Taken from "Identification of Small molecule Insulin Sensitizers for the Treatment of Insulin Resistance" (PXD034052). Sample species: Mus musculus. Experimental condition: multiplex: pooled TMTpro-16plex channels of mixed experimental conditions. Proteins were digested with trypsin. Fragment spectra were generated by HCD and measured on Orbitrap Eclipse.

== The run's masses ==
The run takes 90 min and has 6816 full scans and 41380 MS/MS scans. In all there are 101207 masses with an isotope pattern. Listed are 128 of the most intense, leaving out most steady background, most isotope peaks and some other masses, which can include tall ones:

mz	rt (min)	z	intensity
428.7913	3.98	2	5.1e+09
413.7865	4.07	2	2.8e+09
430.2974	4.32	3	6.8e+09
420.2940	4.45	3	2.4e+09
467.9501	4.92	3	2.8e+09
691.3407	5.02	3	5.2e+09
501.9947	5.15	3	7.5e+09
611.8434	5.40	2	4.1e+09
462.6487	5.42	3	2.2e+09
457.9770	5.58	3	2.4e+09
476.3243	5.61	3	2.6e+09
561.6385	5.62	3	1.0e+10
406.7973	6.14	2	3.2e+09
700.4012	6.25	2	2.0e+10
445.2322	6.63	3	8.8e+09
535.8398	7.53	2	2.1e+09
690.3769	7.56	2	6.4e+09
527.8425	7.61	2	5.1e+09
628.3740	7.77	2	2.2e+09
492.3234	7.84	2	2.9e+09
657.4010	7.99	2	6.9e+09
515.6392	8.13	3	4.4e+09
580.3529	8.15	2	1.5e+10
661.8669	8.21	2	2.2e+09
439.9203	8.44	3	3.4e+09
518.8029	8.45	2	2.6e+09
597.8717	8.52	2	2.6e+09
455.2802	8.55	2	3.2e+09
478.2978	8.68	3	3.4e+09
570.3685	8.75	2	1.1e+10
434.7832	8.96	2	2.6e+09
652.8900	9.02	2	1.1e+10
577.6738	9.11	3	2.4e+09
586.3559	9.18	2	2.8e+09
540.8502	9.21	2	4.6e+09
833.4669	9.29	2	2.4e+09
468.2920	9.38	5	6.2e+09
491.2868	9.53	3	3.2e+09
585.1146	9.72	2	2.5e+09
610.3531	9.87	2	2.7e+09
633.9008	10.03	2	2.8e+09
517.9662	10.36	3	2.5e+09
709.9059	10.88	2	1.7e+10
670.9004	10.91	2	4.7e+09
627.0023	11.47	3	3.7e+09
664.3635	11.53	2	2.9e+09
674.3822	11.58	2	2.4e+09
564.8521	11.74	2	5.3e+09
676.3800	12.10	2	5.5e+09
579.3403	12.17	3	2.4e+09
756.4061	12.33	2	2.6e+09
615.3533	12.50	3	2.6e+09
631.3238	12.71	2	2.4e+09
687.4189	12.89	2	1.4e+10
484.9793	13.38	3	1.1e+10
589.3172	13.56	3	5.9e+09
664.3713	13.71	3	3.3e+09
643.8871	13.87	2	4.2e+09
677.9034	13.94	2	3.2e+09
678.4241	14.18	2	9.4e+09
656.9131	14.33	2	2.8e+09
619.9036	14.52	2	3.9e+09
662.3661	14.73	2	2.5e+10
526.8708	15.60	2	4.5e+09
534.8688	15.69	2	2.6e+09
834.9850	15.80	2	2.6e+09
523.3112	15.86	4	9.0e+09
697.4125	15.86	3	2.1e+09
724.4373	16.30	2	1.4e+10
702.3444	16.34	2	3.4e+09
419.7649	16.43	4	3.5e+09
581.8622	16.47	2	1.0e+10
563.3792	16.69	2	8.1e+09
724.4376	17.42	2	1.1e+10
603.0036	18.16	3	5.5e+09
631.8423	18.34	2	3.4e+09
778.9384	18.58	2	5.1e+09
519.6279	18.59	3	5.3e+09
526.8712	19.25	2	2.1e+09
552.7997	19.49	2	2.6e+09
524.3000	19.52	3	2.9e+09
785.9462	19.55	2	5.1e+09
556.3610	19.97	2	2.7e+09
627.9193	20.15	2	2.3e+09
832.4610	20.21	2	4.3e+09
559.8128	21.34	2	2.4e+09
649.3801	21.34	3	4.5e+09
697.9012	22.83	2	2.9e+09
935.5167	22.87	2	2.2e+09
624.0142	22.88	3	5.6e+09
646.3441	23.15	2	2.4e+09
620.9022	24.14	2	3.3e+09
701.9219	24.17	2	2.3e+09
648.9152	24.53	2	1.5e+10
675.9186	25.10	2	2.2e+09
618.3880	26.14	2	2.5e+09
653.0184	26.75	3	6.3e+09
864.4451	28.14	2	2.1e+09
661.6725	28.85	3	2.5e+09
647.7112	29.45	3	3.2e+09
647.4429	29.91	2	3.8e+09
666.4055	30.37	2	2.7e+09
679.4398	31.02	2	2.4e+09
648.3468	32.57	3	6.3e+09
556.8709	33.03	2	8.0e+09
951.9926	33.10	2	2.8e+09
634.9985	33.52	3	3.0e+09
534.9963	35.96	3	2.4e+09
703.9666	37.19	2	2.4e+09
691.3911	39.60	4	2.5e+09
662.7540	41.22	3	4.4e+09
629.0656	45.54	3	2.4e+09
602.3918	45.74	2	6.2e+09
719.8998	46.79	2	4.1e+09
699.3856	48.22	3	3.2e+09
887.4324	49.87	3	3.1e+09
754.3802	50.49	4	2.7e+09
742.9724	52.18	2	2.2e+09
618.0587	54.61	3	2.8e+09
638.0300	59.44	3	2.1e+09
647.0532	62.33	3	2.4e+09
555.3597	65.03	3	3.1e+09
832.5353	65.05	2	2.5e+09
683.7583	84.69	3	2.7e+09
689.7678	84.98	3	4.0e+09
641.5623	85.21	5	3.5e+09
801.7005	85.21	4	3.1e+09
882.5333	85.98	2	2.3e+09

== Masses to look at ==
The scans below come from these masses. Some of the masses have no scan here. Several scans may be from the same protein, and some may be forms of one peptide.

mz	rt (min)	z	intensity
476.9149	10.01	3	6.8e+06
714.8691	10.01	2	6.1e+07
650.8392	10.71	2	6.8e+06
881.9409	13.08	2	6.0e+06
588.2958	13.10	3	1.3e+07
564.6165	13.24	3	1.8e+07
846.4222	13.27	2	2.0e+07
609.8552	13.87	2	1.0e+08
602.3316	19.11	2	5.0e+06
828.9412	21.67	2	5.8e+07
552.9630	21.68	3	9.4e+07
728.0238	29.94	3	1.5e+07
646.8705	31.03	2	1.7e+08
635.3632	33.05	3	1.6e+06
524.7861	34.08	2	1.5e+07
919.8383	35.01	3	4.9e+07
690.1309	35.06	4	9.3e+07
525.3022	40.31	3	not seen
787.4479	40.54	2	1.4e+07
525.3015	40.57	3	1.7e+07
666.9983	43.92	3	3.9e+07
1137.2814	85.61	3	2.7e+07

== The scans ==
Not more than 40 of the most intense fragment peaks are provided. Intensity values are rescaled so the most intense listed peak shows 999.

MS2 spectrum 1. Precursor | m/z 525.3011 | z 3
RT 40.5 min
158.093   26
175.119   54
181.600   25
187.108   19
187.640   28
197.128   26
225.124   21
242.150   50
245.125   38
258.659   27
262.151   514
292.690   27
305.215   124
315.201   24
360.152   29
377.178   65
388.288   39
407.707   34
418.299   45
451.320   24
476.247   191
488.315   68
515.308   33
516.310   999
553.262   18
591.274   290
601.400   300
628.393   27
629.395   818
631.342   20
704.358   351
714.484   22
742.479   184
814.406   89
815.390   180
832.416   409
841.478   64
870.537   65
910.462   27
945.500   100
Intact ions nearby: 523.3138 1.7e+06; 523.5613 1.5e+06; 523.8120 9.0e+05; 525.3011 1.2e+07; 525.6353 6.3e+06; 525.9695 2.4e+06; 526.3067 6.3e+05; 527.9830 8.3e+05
Peak annotations: 158.09 y1-NH3; 175.12 y1; 242.15 internal-LQ; 245.13 y2-NH3; 262.15 y2; 305.22 whole tag; 360.15 y3-NH3; 377.18 y3; 407.71 y7-H2O++; 476.25 y4; 488.32 a2; 516.31 b2; 591.27 y5; 601.40 a3; 629.40 b3; 704.36 y6; 714.48 a4; 742.48 b4; 814.41 y7-H2O; 815.39 y7-NH3; 832.42 y7; 870.54 b5; 945.50 y8
Proposed sequence: [TMTpro]-PNILQLDVDSR - 99%

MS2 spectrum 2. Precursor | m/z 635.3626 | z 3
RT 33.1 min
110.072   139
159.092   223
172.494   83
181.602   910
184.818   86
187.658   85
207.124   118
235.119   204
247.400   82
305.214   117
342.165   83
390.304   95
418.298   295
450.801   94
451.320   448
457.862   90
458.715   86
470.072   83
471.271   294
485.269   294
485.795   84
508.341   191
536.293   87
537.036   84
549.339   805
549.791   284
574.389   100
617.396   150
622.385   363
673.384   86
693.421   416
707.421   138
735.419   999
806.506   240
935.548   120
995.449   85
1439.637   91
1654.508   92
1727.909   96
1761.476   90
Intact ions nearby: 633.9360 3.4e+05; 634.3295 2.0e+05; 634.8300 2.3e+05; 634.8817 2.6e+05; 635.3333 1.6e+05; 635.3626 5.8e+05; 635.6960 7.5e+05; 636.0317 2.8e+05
Peak annotations: 110.07 imm(H); 159.09 imm(W); 207.12 internal-PH-CO; 235.12 internal-PH; 305.21 whole tag; 390.30 a1; 418.30 b1; 451.32 y1; 485.27 b5++; 508.34 y2; 549.34 b2; 549.79 b6++; 622.39 y3; 693.42 y4; 707.42 a3; 735.42 b3; 806.51 y5; 935.55 y6
Proposed sequence: [TMTpro]-IMWPHEIANGK[TMTpro] - 99%

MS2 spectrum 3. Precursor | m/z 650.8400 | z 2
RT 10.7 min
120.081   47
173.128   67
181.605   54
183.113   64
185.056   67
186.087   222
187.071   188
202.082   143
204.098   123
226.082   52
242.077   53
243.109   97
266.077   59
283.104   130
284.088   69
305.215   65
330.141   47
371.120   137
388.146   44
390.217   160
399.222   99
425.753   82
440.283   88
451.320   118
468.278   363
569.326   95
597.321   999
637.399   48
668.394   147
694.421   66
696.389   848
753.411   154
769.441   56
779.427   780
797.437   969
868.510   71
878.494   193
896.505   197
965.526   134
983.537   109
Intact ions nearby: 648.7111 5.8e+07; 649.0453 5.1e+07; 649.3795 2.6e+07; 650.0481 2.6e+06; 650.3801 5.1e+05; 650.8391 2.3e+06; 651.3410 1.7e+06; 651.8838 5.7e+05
Peak annotations: 186.09 y2-H2O; 187.07 y2-NH3; 202.08 internal-SN; 204.10 y2; 243.11 internal-NQ; 305.22 whole tag; 330.14 internal-SNQ; 388.15 y4-NH3; 440.28 a1; 468.28 b1; 569.33 a2; 597.32 b2; 668.39 a3; 696.39 b3; 769.44 a4; 779.43 b4-H2O; 797.44 b4; 868.51 a5; 878.49 b5-H2O; 896.51 b5; 965.53 b6-H2O; 983.54 b6
Proposed sequence: [TMTpro]-YEVTVSNQG - 99%

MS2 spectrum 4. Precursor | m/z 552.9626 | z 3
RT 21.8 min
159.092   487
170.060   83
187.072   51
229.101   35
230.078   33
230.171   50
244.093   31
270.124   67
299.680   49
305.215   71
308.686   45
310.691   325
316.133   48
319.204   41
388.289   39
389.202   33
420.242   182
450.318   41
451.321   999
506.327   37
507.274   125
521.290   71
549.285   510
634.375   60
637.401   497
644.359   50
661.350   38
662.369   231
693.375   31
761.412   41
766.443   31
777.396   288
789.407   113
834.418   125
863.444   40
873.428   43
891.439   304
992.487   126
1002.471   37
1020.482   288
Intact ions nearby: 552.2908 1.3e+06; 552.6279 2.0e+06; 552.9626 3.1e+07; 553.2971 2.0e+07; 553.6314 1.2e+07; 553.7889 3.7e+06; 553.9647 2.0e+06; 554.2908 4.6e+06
Peak annotations: 159.09 imm(W); 187.07 internal-GE; 230.08 internal-DGG; 244.09 internal-GGE; 305.22 whole tag; 310.69 y2-NH3++; 319.20 y2++; 420.24 b1; 451.32 y1; 521.29 a2; 549.29 b2; 634.38 a3; 637.40 y2; 644.36 b3-H2O; 662.37 b3; 766.44 y3; 777.40 b4; 834.42 b5; 863.44 a6; 873.43 b6-H2O; 891.44 b6; 992.49 a7; 1002.47 b7-H2O; 1020.48 b7
Proposed sequence: [TMTpro]-DELDGGEWK[TMTpro] - 99%

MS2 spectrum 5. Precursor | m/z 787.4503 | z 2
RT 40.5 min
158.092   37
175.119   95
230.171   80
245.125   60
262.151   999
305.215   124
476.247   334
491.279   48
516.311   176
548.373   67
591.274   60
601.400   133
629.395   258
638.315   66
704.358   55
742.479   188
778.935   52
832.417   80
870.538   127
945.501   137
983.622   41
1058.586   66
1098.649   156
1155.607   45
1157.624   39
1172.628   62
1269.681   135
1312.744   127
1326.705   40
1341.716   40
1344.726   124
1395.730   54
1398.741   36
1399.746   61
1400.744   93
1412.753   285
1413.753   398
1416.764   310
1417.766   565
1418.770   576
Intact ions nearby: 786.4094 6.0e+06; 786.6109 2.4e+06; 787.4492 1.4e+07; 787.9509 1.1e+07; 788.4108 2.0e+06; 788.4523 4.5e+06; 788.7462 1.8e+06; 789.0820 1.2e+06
Same neutral mass as scan 1, at another charge and at about the same time. Recurring here: that scan's b5, y1, y2, y4, y5, y6, y7 and y8.
Peak annotations: 158.09 y1-NH3; 175.12 y1; 245.13 y2-NH3; 262.15 y2; 305.22 whole tag; 476.25 y4; 516.31 b2; 591.27 y5; 601.40 a3; 629.40 b3; 704.36 y6; 742.48 b4; 778.94 precursor-NH3++; 832.42 y7; 870.54 b5; 945.50 y8; 983.62 b6; 1058.59 y9; 1098.65 b7; 1155.61 y10-NH3; 1172.63 y10; 1312.74 b9
Proposed sequence: [TMTpro]-PNILQLDVDSR - 99%

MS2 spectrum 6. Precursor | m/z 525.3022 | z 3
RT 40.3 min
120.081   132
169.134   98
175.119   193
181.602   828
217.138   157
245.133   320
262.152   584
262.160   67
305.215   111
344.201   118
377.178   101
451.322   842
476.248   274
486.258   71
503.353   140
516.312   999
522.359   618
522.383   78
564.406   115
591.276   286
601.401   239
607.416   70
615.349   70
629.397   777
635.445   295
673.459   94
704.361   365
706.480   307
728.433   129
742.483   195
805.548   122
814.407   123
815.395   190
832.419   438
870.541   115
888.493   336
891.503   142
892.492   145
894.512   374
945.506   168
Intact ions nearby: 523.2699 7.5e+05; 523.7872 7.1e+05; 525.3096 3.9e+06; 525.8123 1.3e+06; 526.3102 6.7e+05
The same neutral mass as scan 5, in a different charge state and at about the same time. Shared peaks include scan 5's b5, y1, y2, y4, y5, y6, y7 and y8.
Peak annotations: 175.12 y1; 262.15 y2; 305.22 whole tag; 377.18 y3; 476.25 y4; 516.31 b2; 591.28 y5; 601.40 a3; 629.40 b3; 704.36 y6; 742.48 b4; 814.41 y7-H2O; 815.40 y7-NH3; 832.42 y7; 870.54 b5; 945.51 y8
Proposed sequence: [TMTpro]-PNILQLDVDSR - 99%

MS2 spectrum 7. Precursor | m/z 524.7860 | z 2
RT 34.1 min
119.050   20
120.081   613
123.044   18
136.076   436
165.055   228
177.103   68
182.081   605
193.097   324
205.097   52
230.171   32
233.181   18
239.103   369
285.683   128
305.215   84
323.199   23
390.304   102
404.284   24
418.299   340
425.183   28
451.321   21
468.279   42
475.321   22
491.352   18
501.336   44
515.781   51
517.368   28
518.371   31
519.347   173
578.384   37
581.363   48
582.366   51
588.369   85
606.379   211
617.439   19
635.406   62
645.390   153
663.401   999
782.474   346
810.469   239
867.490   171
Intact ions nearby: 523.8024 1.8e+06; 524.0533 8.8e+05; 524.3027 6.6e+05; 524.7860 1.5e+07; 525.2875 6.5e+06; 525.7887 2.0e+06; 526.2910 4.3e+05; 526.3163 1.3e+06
Peak annotations: 120.08 imm(F); 136.08 imm(Y); 177.10 internal-GF-CO; 182.08 y1; 205.10 internal-GF; 239.10 y2; 305.22 whole tag; 390.30 a1; 418.30 b1; 425.18 y4-H2O; 491.35 a2; 501.34 b2-H2O; 515.78 precursor-H2O++; 519.35 b2; 578.38 a3; 588.37 b3-H2O; 606.38 b3; 635.41 a4; 645.39 b4-H2O; 663.40 b4; 782.47 a5; 810.47 b5; 867.49 b6
Proposed sequence: [TMTpro]-LTSGFGY - 99%

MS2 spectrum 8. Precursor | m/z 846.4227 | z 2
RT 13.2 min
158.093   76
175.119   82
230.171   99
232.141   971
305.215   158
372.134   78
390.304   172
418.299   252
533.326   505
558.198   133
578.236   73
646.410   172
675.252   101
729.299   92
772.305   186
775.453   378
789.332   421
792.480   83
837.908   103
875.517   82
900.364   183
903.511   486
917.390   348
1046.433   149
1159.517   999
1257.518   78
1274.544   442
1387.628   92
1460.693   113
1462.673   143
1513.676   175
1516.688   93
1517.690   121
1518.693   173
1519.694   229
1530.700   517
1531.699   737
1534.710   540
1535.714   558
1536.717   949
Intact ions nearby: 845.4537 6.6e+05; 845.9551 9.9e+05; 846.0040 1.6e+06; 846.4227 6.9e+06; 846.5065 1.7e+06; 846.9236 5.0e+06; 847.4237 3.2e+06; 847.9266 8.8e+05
Peak annotations: 158.09 y1-NH3; 175.12 y1; 232.14 y2; 305.22 whole tag; 372.13 internal-PNC[Carbamidomethyl]; 390.30 a1; 418.30 b1; 533.33 b2; 558.20 internal-PNC[Carbamidomethyl]AD; 578.24 y5; 646.41 b3; 675.25 y6-NH3; 772.31 y7-NH3; 775.45 b4; 789.33 y7; 837.91 precursor-NH3++; 875.52 a5; 900.36 y8-NH3; 903.51 b5; 917.39 y8; 1046.43 y9; 1159.52 y10; 1257.52 y11-NH3; 1274.54 y11; 1460.69 b10
Proposed sequence: [TMTpro]-IDLEQPNC[Carbamidomethyl]ADGR - 99%

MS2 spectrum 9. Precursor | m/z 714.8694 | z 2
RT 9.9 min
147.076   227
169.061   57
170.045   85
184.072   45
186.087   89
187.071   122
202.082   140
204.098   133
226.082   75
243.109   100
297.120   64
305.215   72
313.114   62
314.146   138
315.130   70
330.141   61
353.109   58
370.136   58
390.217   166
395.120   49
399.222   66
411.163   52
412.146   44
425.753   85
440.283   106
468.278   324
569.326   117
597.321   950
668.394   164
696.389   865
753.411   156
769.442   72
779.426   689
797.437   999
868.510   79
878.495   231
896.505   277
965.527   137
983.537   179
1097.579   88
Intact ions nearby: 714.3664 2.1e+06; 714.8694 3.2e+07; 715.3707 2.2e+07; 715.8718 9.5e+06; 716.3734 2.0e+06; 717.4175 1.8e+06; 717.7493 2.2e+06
Compared with scan 3, the neutral mass is about 128.06 Da heavier. Shared peaks include that scan's b1, b2, b3, b4, b5 and b6.
Peak annotations: 147.08 y1; 184.07 internal-SN-H2O; 186.09 y2-H2O; 187.07 y2-NH3; 202.08 internal-SN; 204.10 y2; 243.11 internal-NQ; 305.22 whole tag; 314.15 y3-H2O; 315.13 y3-NH3; 330.14 internal-SNQ; 440.28 a1; 468.28 b1; 569.33 a2; 597.32 b2; 668.39 a3; 696.39 b3; 769.44 a4; 779.43 b4-H2O; 797.44 b4; 868.51 a5; 878.50 b5-H2O; 896.51 b5; 965.53 b6-H2O; 983.54 b6; 1097.58 b7
Proposed sequence: [TMTpro]-YEVTVSNQGQ - 99%

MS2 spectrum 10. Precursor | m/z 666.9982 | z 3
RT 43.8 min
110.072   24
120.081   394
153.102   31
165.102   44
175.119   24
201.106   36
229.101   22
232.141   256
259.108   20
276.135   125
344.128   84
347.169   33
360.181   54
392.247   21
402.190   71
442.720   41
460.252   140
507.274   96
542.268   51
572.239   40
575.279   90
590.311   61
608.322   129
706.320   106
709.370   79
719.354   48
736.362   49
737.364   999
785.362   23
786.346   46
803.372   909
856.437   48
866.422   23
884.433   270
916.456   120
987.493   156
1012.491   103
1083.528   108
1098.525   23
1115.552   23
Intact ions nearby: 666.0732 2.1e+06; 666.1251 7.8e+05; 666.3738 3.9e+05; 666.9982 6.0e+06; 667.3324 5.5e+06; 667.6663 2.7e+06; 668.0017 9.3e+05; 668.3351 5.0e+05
Peak annotations: 120.08 imm(F); 175.12 y1; 201.11 internal-PM-CO; 229.10 internal-PM; 232.14 y2; 276.14 internal-FQ; 344.13 internal-PMD; 347.17 y3; 392.25 b1; 402.19 y7++; 460.25 y4; 507.27 b2; 572.24 internal-PMDLD; 575.28 y5; 590.31 b3-H2O; 608.32 b3; 706.32 y6; 709.37 a4; 719.35 b4-H2O; 737.36 b4; 785.36 y7-H2O; 786.35 y7-NH3; 803.37 y7; 856.44 a5; 866.42 b5-H2O; 884.43 b5; 916.46 y8; 987.49 y9; 1012.49 b6; 1083.53 b7; 1098.53 y10-NH3; 1115.55 y10
Proposed sequence: [TMTpro]-SDTEFQALPMDLDGR - 99%

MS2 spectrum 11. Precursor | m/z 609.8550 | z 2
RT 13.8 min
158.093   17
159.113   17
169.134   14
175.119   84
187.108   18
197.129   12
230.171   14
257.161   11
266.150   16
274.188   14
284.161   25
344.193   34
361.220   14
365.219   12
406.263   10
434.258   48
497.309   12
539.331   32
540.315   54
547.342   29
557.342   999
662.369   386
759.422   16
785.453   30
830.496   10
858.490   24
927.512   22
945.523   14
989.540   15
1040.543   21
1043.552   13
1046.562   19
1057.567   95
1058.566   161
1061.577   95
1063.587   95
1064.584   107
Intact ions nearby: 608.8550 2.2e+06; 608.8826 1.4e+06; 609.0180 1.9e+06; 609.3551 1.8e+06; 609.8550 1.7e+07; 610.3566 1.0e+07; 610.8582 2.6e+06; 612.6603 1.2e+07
Peak annotations: 158.09 y1-NH3; 159.11 internal-VS-CO; 169.13 internal-PV-CO; 175.12 y1; 187.11 internal-VS; 197.13 internal-PV; 257.16 y2-NH3; 266.15 internal-PVS-H2O; 274.19 y2; 284.16 internal-PVS; 344.19 y3-NH3; 361.22 y3; 406.26 a1; 434.26 b1; 539.33 y5-H2O; 540.32 y5-NH3; 547.34 b2; 557.34 y5; 662.37 b3; 759.42 b4; 785.45 y7; 830.50 a5; 858.49 b5; 927.51 b6-H2O; 945.52 b6
Proposed sequence: [TMTpro]-ELDPVSVR - 99%

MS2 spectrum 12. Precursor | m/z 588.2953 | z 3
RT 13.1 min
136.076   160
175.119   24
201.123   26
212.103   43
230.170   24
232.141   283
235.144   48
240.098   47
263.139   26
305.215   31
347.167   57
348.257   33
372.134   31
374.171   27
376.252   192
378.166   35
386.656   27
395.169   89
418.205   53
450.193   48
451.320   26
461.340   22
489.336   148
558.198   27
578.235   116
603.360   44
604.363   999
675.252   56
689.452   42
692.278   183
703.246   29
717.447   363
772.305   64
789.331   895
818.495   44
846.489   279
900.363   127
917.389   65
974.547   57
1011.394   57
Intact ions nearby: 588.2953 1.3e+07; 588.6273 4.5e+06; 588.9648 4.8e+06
Relative to scan 8, the neutral mass is about 71.03 Da heavier. Shared peaks include that scan's y1, y2, y5, y7 and y8. Shifted by that mass: scan 8's b1 to 489.34 (b2 here), b2 to 604.36 (b3 here), b3 to 717.45 (b4 here), b4 to 846.49 (b5 here), b5 to 974.55 (b6 here).
Peak annotations: 175.12 y1; 212.10 internal-PN; 232.14 y2; 305.22 whole tag; 347.17 y3; 348.26 a1; 372.13 internal-PNC[Carbamidomethyl]; 376.25 b1; 386.66 y7-NH3++; 395.17 y7++; 418.21 y4; 450.19 y8-H2O++; 461.34 a2; 489.34 b2; 558.20 internal-PNC[Carbamidomethyl]AD; 578.24 y5; 604.36 b3; 675.25 y6-NH3; 689.45 a4; 692.28 y6; 717.45 b4; 772.31 y7-NH3; 789.33 y7; 818.50 a5; 846.49 b5; 900.36 y8-NH3; 917.39 y8; 974.55 b6
Proposed sequence: [TMTpro]-AIDLEQPNC[Carbamidomethyl]ADGR - 99%

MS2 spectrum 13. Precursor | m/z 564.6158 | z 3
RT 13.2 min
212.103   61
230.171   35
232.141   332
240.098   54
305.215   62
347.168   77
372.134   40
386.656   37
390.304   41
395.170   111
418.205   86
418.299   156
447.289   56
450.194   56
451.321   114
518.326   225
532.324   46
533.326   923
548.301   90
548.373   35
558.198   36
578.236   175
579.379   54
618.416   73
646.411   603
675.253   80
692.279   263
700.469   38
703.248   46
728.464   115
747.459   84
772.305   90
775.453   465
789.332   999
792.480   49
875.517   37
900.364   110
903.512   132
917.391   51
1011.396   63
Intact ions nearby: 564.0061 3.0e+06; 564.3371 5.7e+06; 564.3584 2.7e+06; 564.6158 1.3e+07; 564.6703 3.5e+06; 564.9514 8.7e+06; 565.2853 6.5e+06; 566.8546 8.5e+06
The same neutral mass as scan 8, in a different charge state and at about the same time. Recurring here: that scan's b2, b3, b4, b5, y2, y5, y7 and y8.
Peak annotations: 212.10 internal-PN; 232.14 y2; 305.22 whole tag; 347.17 y3; 372.13 internal-PNC[Carbamidomethyl]; 386.66 y7-NH3++; 390.30 a1; 395.17 y7++; 418.21 y4; 418.30 b1; 450.19 y8-H2O++; 533.33 b2; 558.20 internal-PNC[Carbamidomethyl]AD; 578.24 y5; 618.42 a3; 646.41 b3; 675.25 y6-NH3; 692.28 y6; 747.46 a4; 772.31 y7-NH3; 775.45 b4; 789.33 y7; 875.52 a5; 900.36 y8-NH3; 903.51 b5; 917.39 y8
Proposed sequence: [TMTpro]-IDLEQPNC[Carbamidomethyl]ADGR - 99%

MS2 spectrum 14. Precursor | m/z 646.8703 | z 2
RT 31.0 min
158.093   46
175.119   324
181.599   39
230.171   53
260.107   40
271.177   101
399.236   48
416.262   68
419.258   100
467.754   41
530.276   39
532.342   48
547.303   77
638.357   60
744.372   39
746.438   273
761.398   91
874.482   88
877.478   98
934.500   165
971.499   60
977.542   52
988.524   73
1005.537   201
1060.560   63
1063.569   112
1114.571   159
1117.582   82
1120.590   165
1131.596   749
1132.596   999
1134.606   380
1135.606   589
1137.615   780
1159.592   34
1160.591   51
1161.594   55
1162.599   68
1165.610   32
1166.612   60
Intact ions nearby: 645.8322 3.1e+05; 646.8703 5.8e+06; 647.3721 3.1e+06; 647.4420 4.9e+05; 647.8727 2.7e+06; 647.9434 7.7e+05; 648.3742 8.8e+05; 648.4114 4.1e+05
Peak annotations: 158.09 y1-NH3; 175.12 y1; 260.11 internal-MGA; 271.18 y2-NH3; 399.24 y4-NH3; 416.26 y4; 419.26 b1; 530.28 y5-NH3; 532.34 b2; 547.30 y5; 638.36 precursor-NH3++; 744.37 y7-NH3; 746.44 b4; 761.40 y7; 874.48 y8; 877.48 b5; 934.50 b6; 977.54 a7; 1005.54 b7
Proposed sequence: [TMTpro]-NLDVMGAIR - 99%

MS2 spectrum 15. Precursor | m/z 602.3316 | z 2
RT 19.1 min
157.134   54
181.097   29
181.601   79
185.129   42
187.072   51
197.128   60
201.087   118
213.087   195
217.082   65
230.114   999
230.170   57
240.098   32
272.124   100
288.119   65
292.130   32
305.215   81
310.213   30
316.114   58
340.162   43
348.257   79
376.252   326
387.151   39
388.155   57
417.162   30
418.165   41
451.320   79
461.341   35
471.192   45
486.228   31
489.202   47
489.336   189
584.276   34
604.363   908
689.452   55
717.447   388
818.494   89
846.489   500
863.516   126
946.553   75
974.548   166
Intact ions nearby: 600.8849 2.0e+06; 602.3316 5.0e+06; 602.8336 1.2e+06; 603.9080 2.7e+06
Relative to scan 12, the neutral mass is about 559.22 Da lighter. Shared peaks include scan 12's b1, b2, b3, b4, b5 and b6. Moved by the same mass: that scan's y7 to 230.11 (y2 here).
Peak annotations: 213.09 y2-NH3; 230.11 y2; 305.22 whole tag; 340.16 y3-H2O; 348.26 a1; 376.25 b1; 461.34 a2; 489.34 b2; 604.36 b3; 689.45 a4; 717.45 b4; 818.49 a5; 846.49 b5; 946.55 a6; 974.55 b6
Proposed sequence: [TMTpro]-AIDLEQPN - 99%

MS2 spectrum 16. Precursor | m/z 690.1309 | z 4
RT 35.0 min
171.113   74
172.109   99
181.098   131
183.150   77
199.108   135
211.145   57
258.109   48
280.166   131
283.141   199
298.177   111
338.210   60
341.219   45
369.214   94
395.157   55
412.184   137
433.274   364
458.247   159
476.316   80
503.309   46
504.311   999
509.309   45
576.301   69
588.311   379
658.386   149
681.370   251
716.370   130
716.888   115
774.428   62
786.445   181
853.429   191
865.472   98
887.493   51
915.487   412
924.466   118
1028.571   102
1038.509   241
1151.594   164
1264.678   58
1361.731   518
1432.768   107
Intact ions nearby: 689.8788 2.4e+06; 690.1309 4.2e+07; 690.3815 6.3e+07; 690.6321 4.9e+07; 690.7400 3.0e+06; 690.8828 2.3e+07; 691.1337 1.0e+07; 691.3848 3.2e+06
Peak annotations: 171.11 internal-VA; 181.10 internal-PT-H2O; 183.15 internal-LP-CO; 199.11 internal-PT; 211.15 internal-LP; 258.11 internal-QE; 280.17 internal-PTV-H2O; 283.14 internal-PGQ; 298.18 internal-PTV; 341.22 internal-ILN; 369.21 internal-PTVA; 412.18 internal-PGQE; 433.27 b1; 476.32 a2; 504.31 b2; 509.31 internal-PILNA; 576.30 y10++; 588.31 y5; 658.39 b4; 681.37 y12++; 716.37 y6; 716.89 y13++; 786.45 b5; 853.43 y7; 865.47 y16++; 887.49 a6; 915.49 b6; 924.47 y8; 1028.57 b7; 1038.51 y9; 1151.59 y10; 1264.68 y11; 1361.73 y12; 1432.77 y13
Proposed sequence: [TMTpro]-QAPGQELPTVAPILNAHQPSTQR - 99%

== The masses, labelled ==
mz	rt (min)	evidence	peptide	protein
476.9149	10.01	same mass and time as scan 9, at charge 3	[TMTpro]-YEVTVSNQGQ	Itga7
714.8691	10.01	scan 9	[TMTpro]-YEVTVSNQGQ	Itga7
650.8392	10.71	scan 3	[TMTpro]-YEVTVSNQG	Itga7
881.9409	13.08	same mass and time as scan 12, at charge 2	[TMTpro]-AIDLEQPNC[Carbamidomethyl]ADGR	Itga7
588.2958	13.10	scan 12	[TMTpro]-AIDLEQPNC[Carbamidomethyl]ADGR	Itga7
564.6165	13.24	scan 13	[TMTpro]-IDLEQPNC[Carbamidomethyl]ADGR	Itga7
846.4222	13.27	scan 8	[TMTpro]-IDLEQPNC[Carbamidomethyl]ADGR	Itga7
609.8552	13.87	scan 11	[TMTpro]-ELDPVSVR	Itga7
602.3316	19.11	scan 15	[TMTpro]-AIDLEQPN	Itga7
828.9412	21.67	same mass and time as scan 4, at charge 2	[TMTpro]-DELDGGEWK[TMTpro]	Itga7
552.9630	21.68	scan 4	[TMTpro]-DELDGGEWK[TMTpro]	Itga7
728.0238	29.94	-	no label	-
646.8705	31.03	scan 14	[TMTpro]-NLDVMGAIR	Itga7
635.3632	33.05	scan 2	[TMTpro]-IMWPHEIANGK[TMTpro]	Itga7
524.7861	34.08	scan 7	[TMTpro]-LTSGFGY	Itga7
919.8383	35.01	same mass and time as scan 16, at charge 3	[TMTpro]-QAPGQELPTVAPILNAHQPSTQR	Itga7
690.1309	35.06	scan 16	[TMTpro]-QAPGQELPTVAPILNAHQPSTQR	Itga7
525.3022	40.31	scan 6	[TMTpro]-PNILQLDVDSR	Itga7
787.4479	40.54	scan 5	[TMTpro]-PNILQLDVDSR	Itga7
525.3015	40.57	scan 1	[TMTpro]-PNILQLDVDSR	Itga7
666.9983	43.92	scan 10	[TMTpro]-SDTEFQALPMDLDGR	Itga7
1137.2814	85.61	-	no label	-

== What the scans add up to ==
- Scans 1, 2, 3, 4, 5, 6, 7, 8, 9, 10, 11, 12, 13, 14, 15 and 16: 13 peptides of Integrin alpha-7 (Itga7, Q61738). These scans cover residues 35-43, 174-182, 360-366, 531-543, 649-671, 703-717, 835-842, 886-895, 907-917 and 943-953 of its 1179 residues.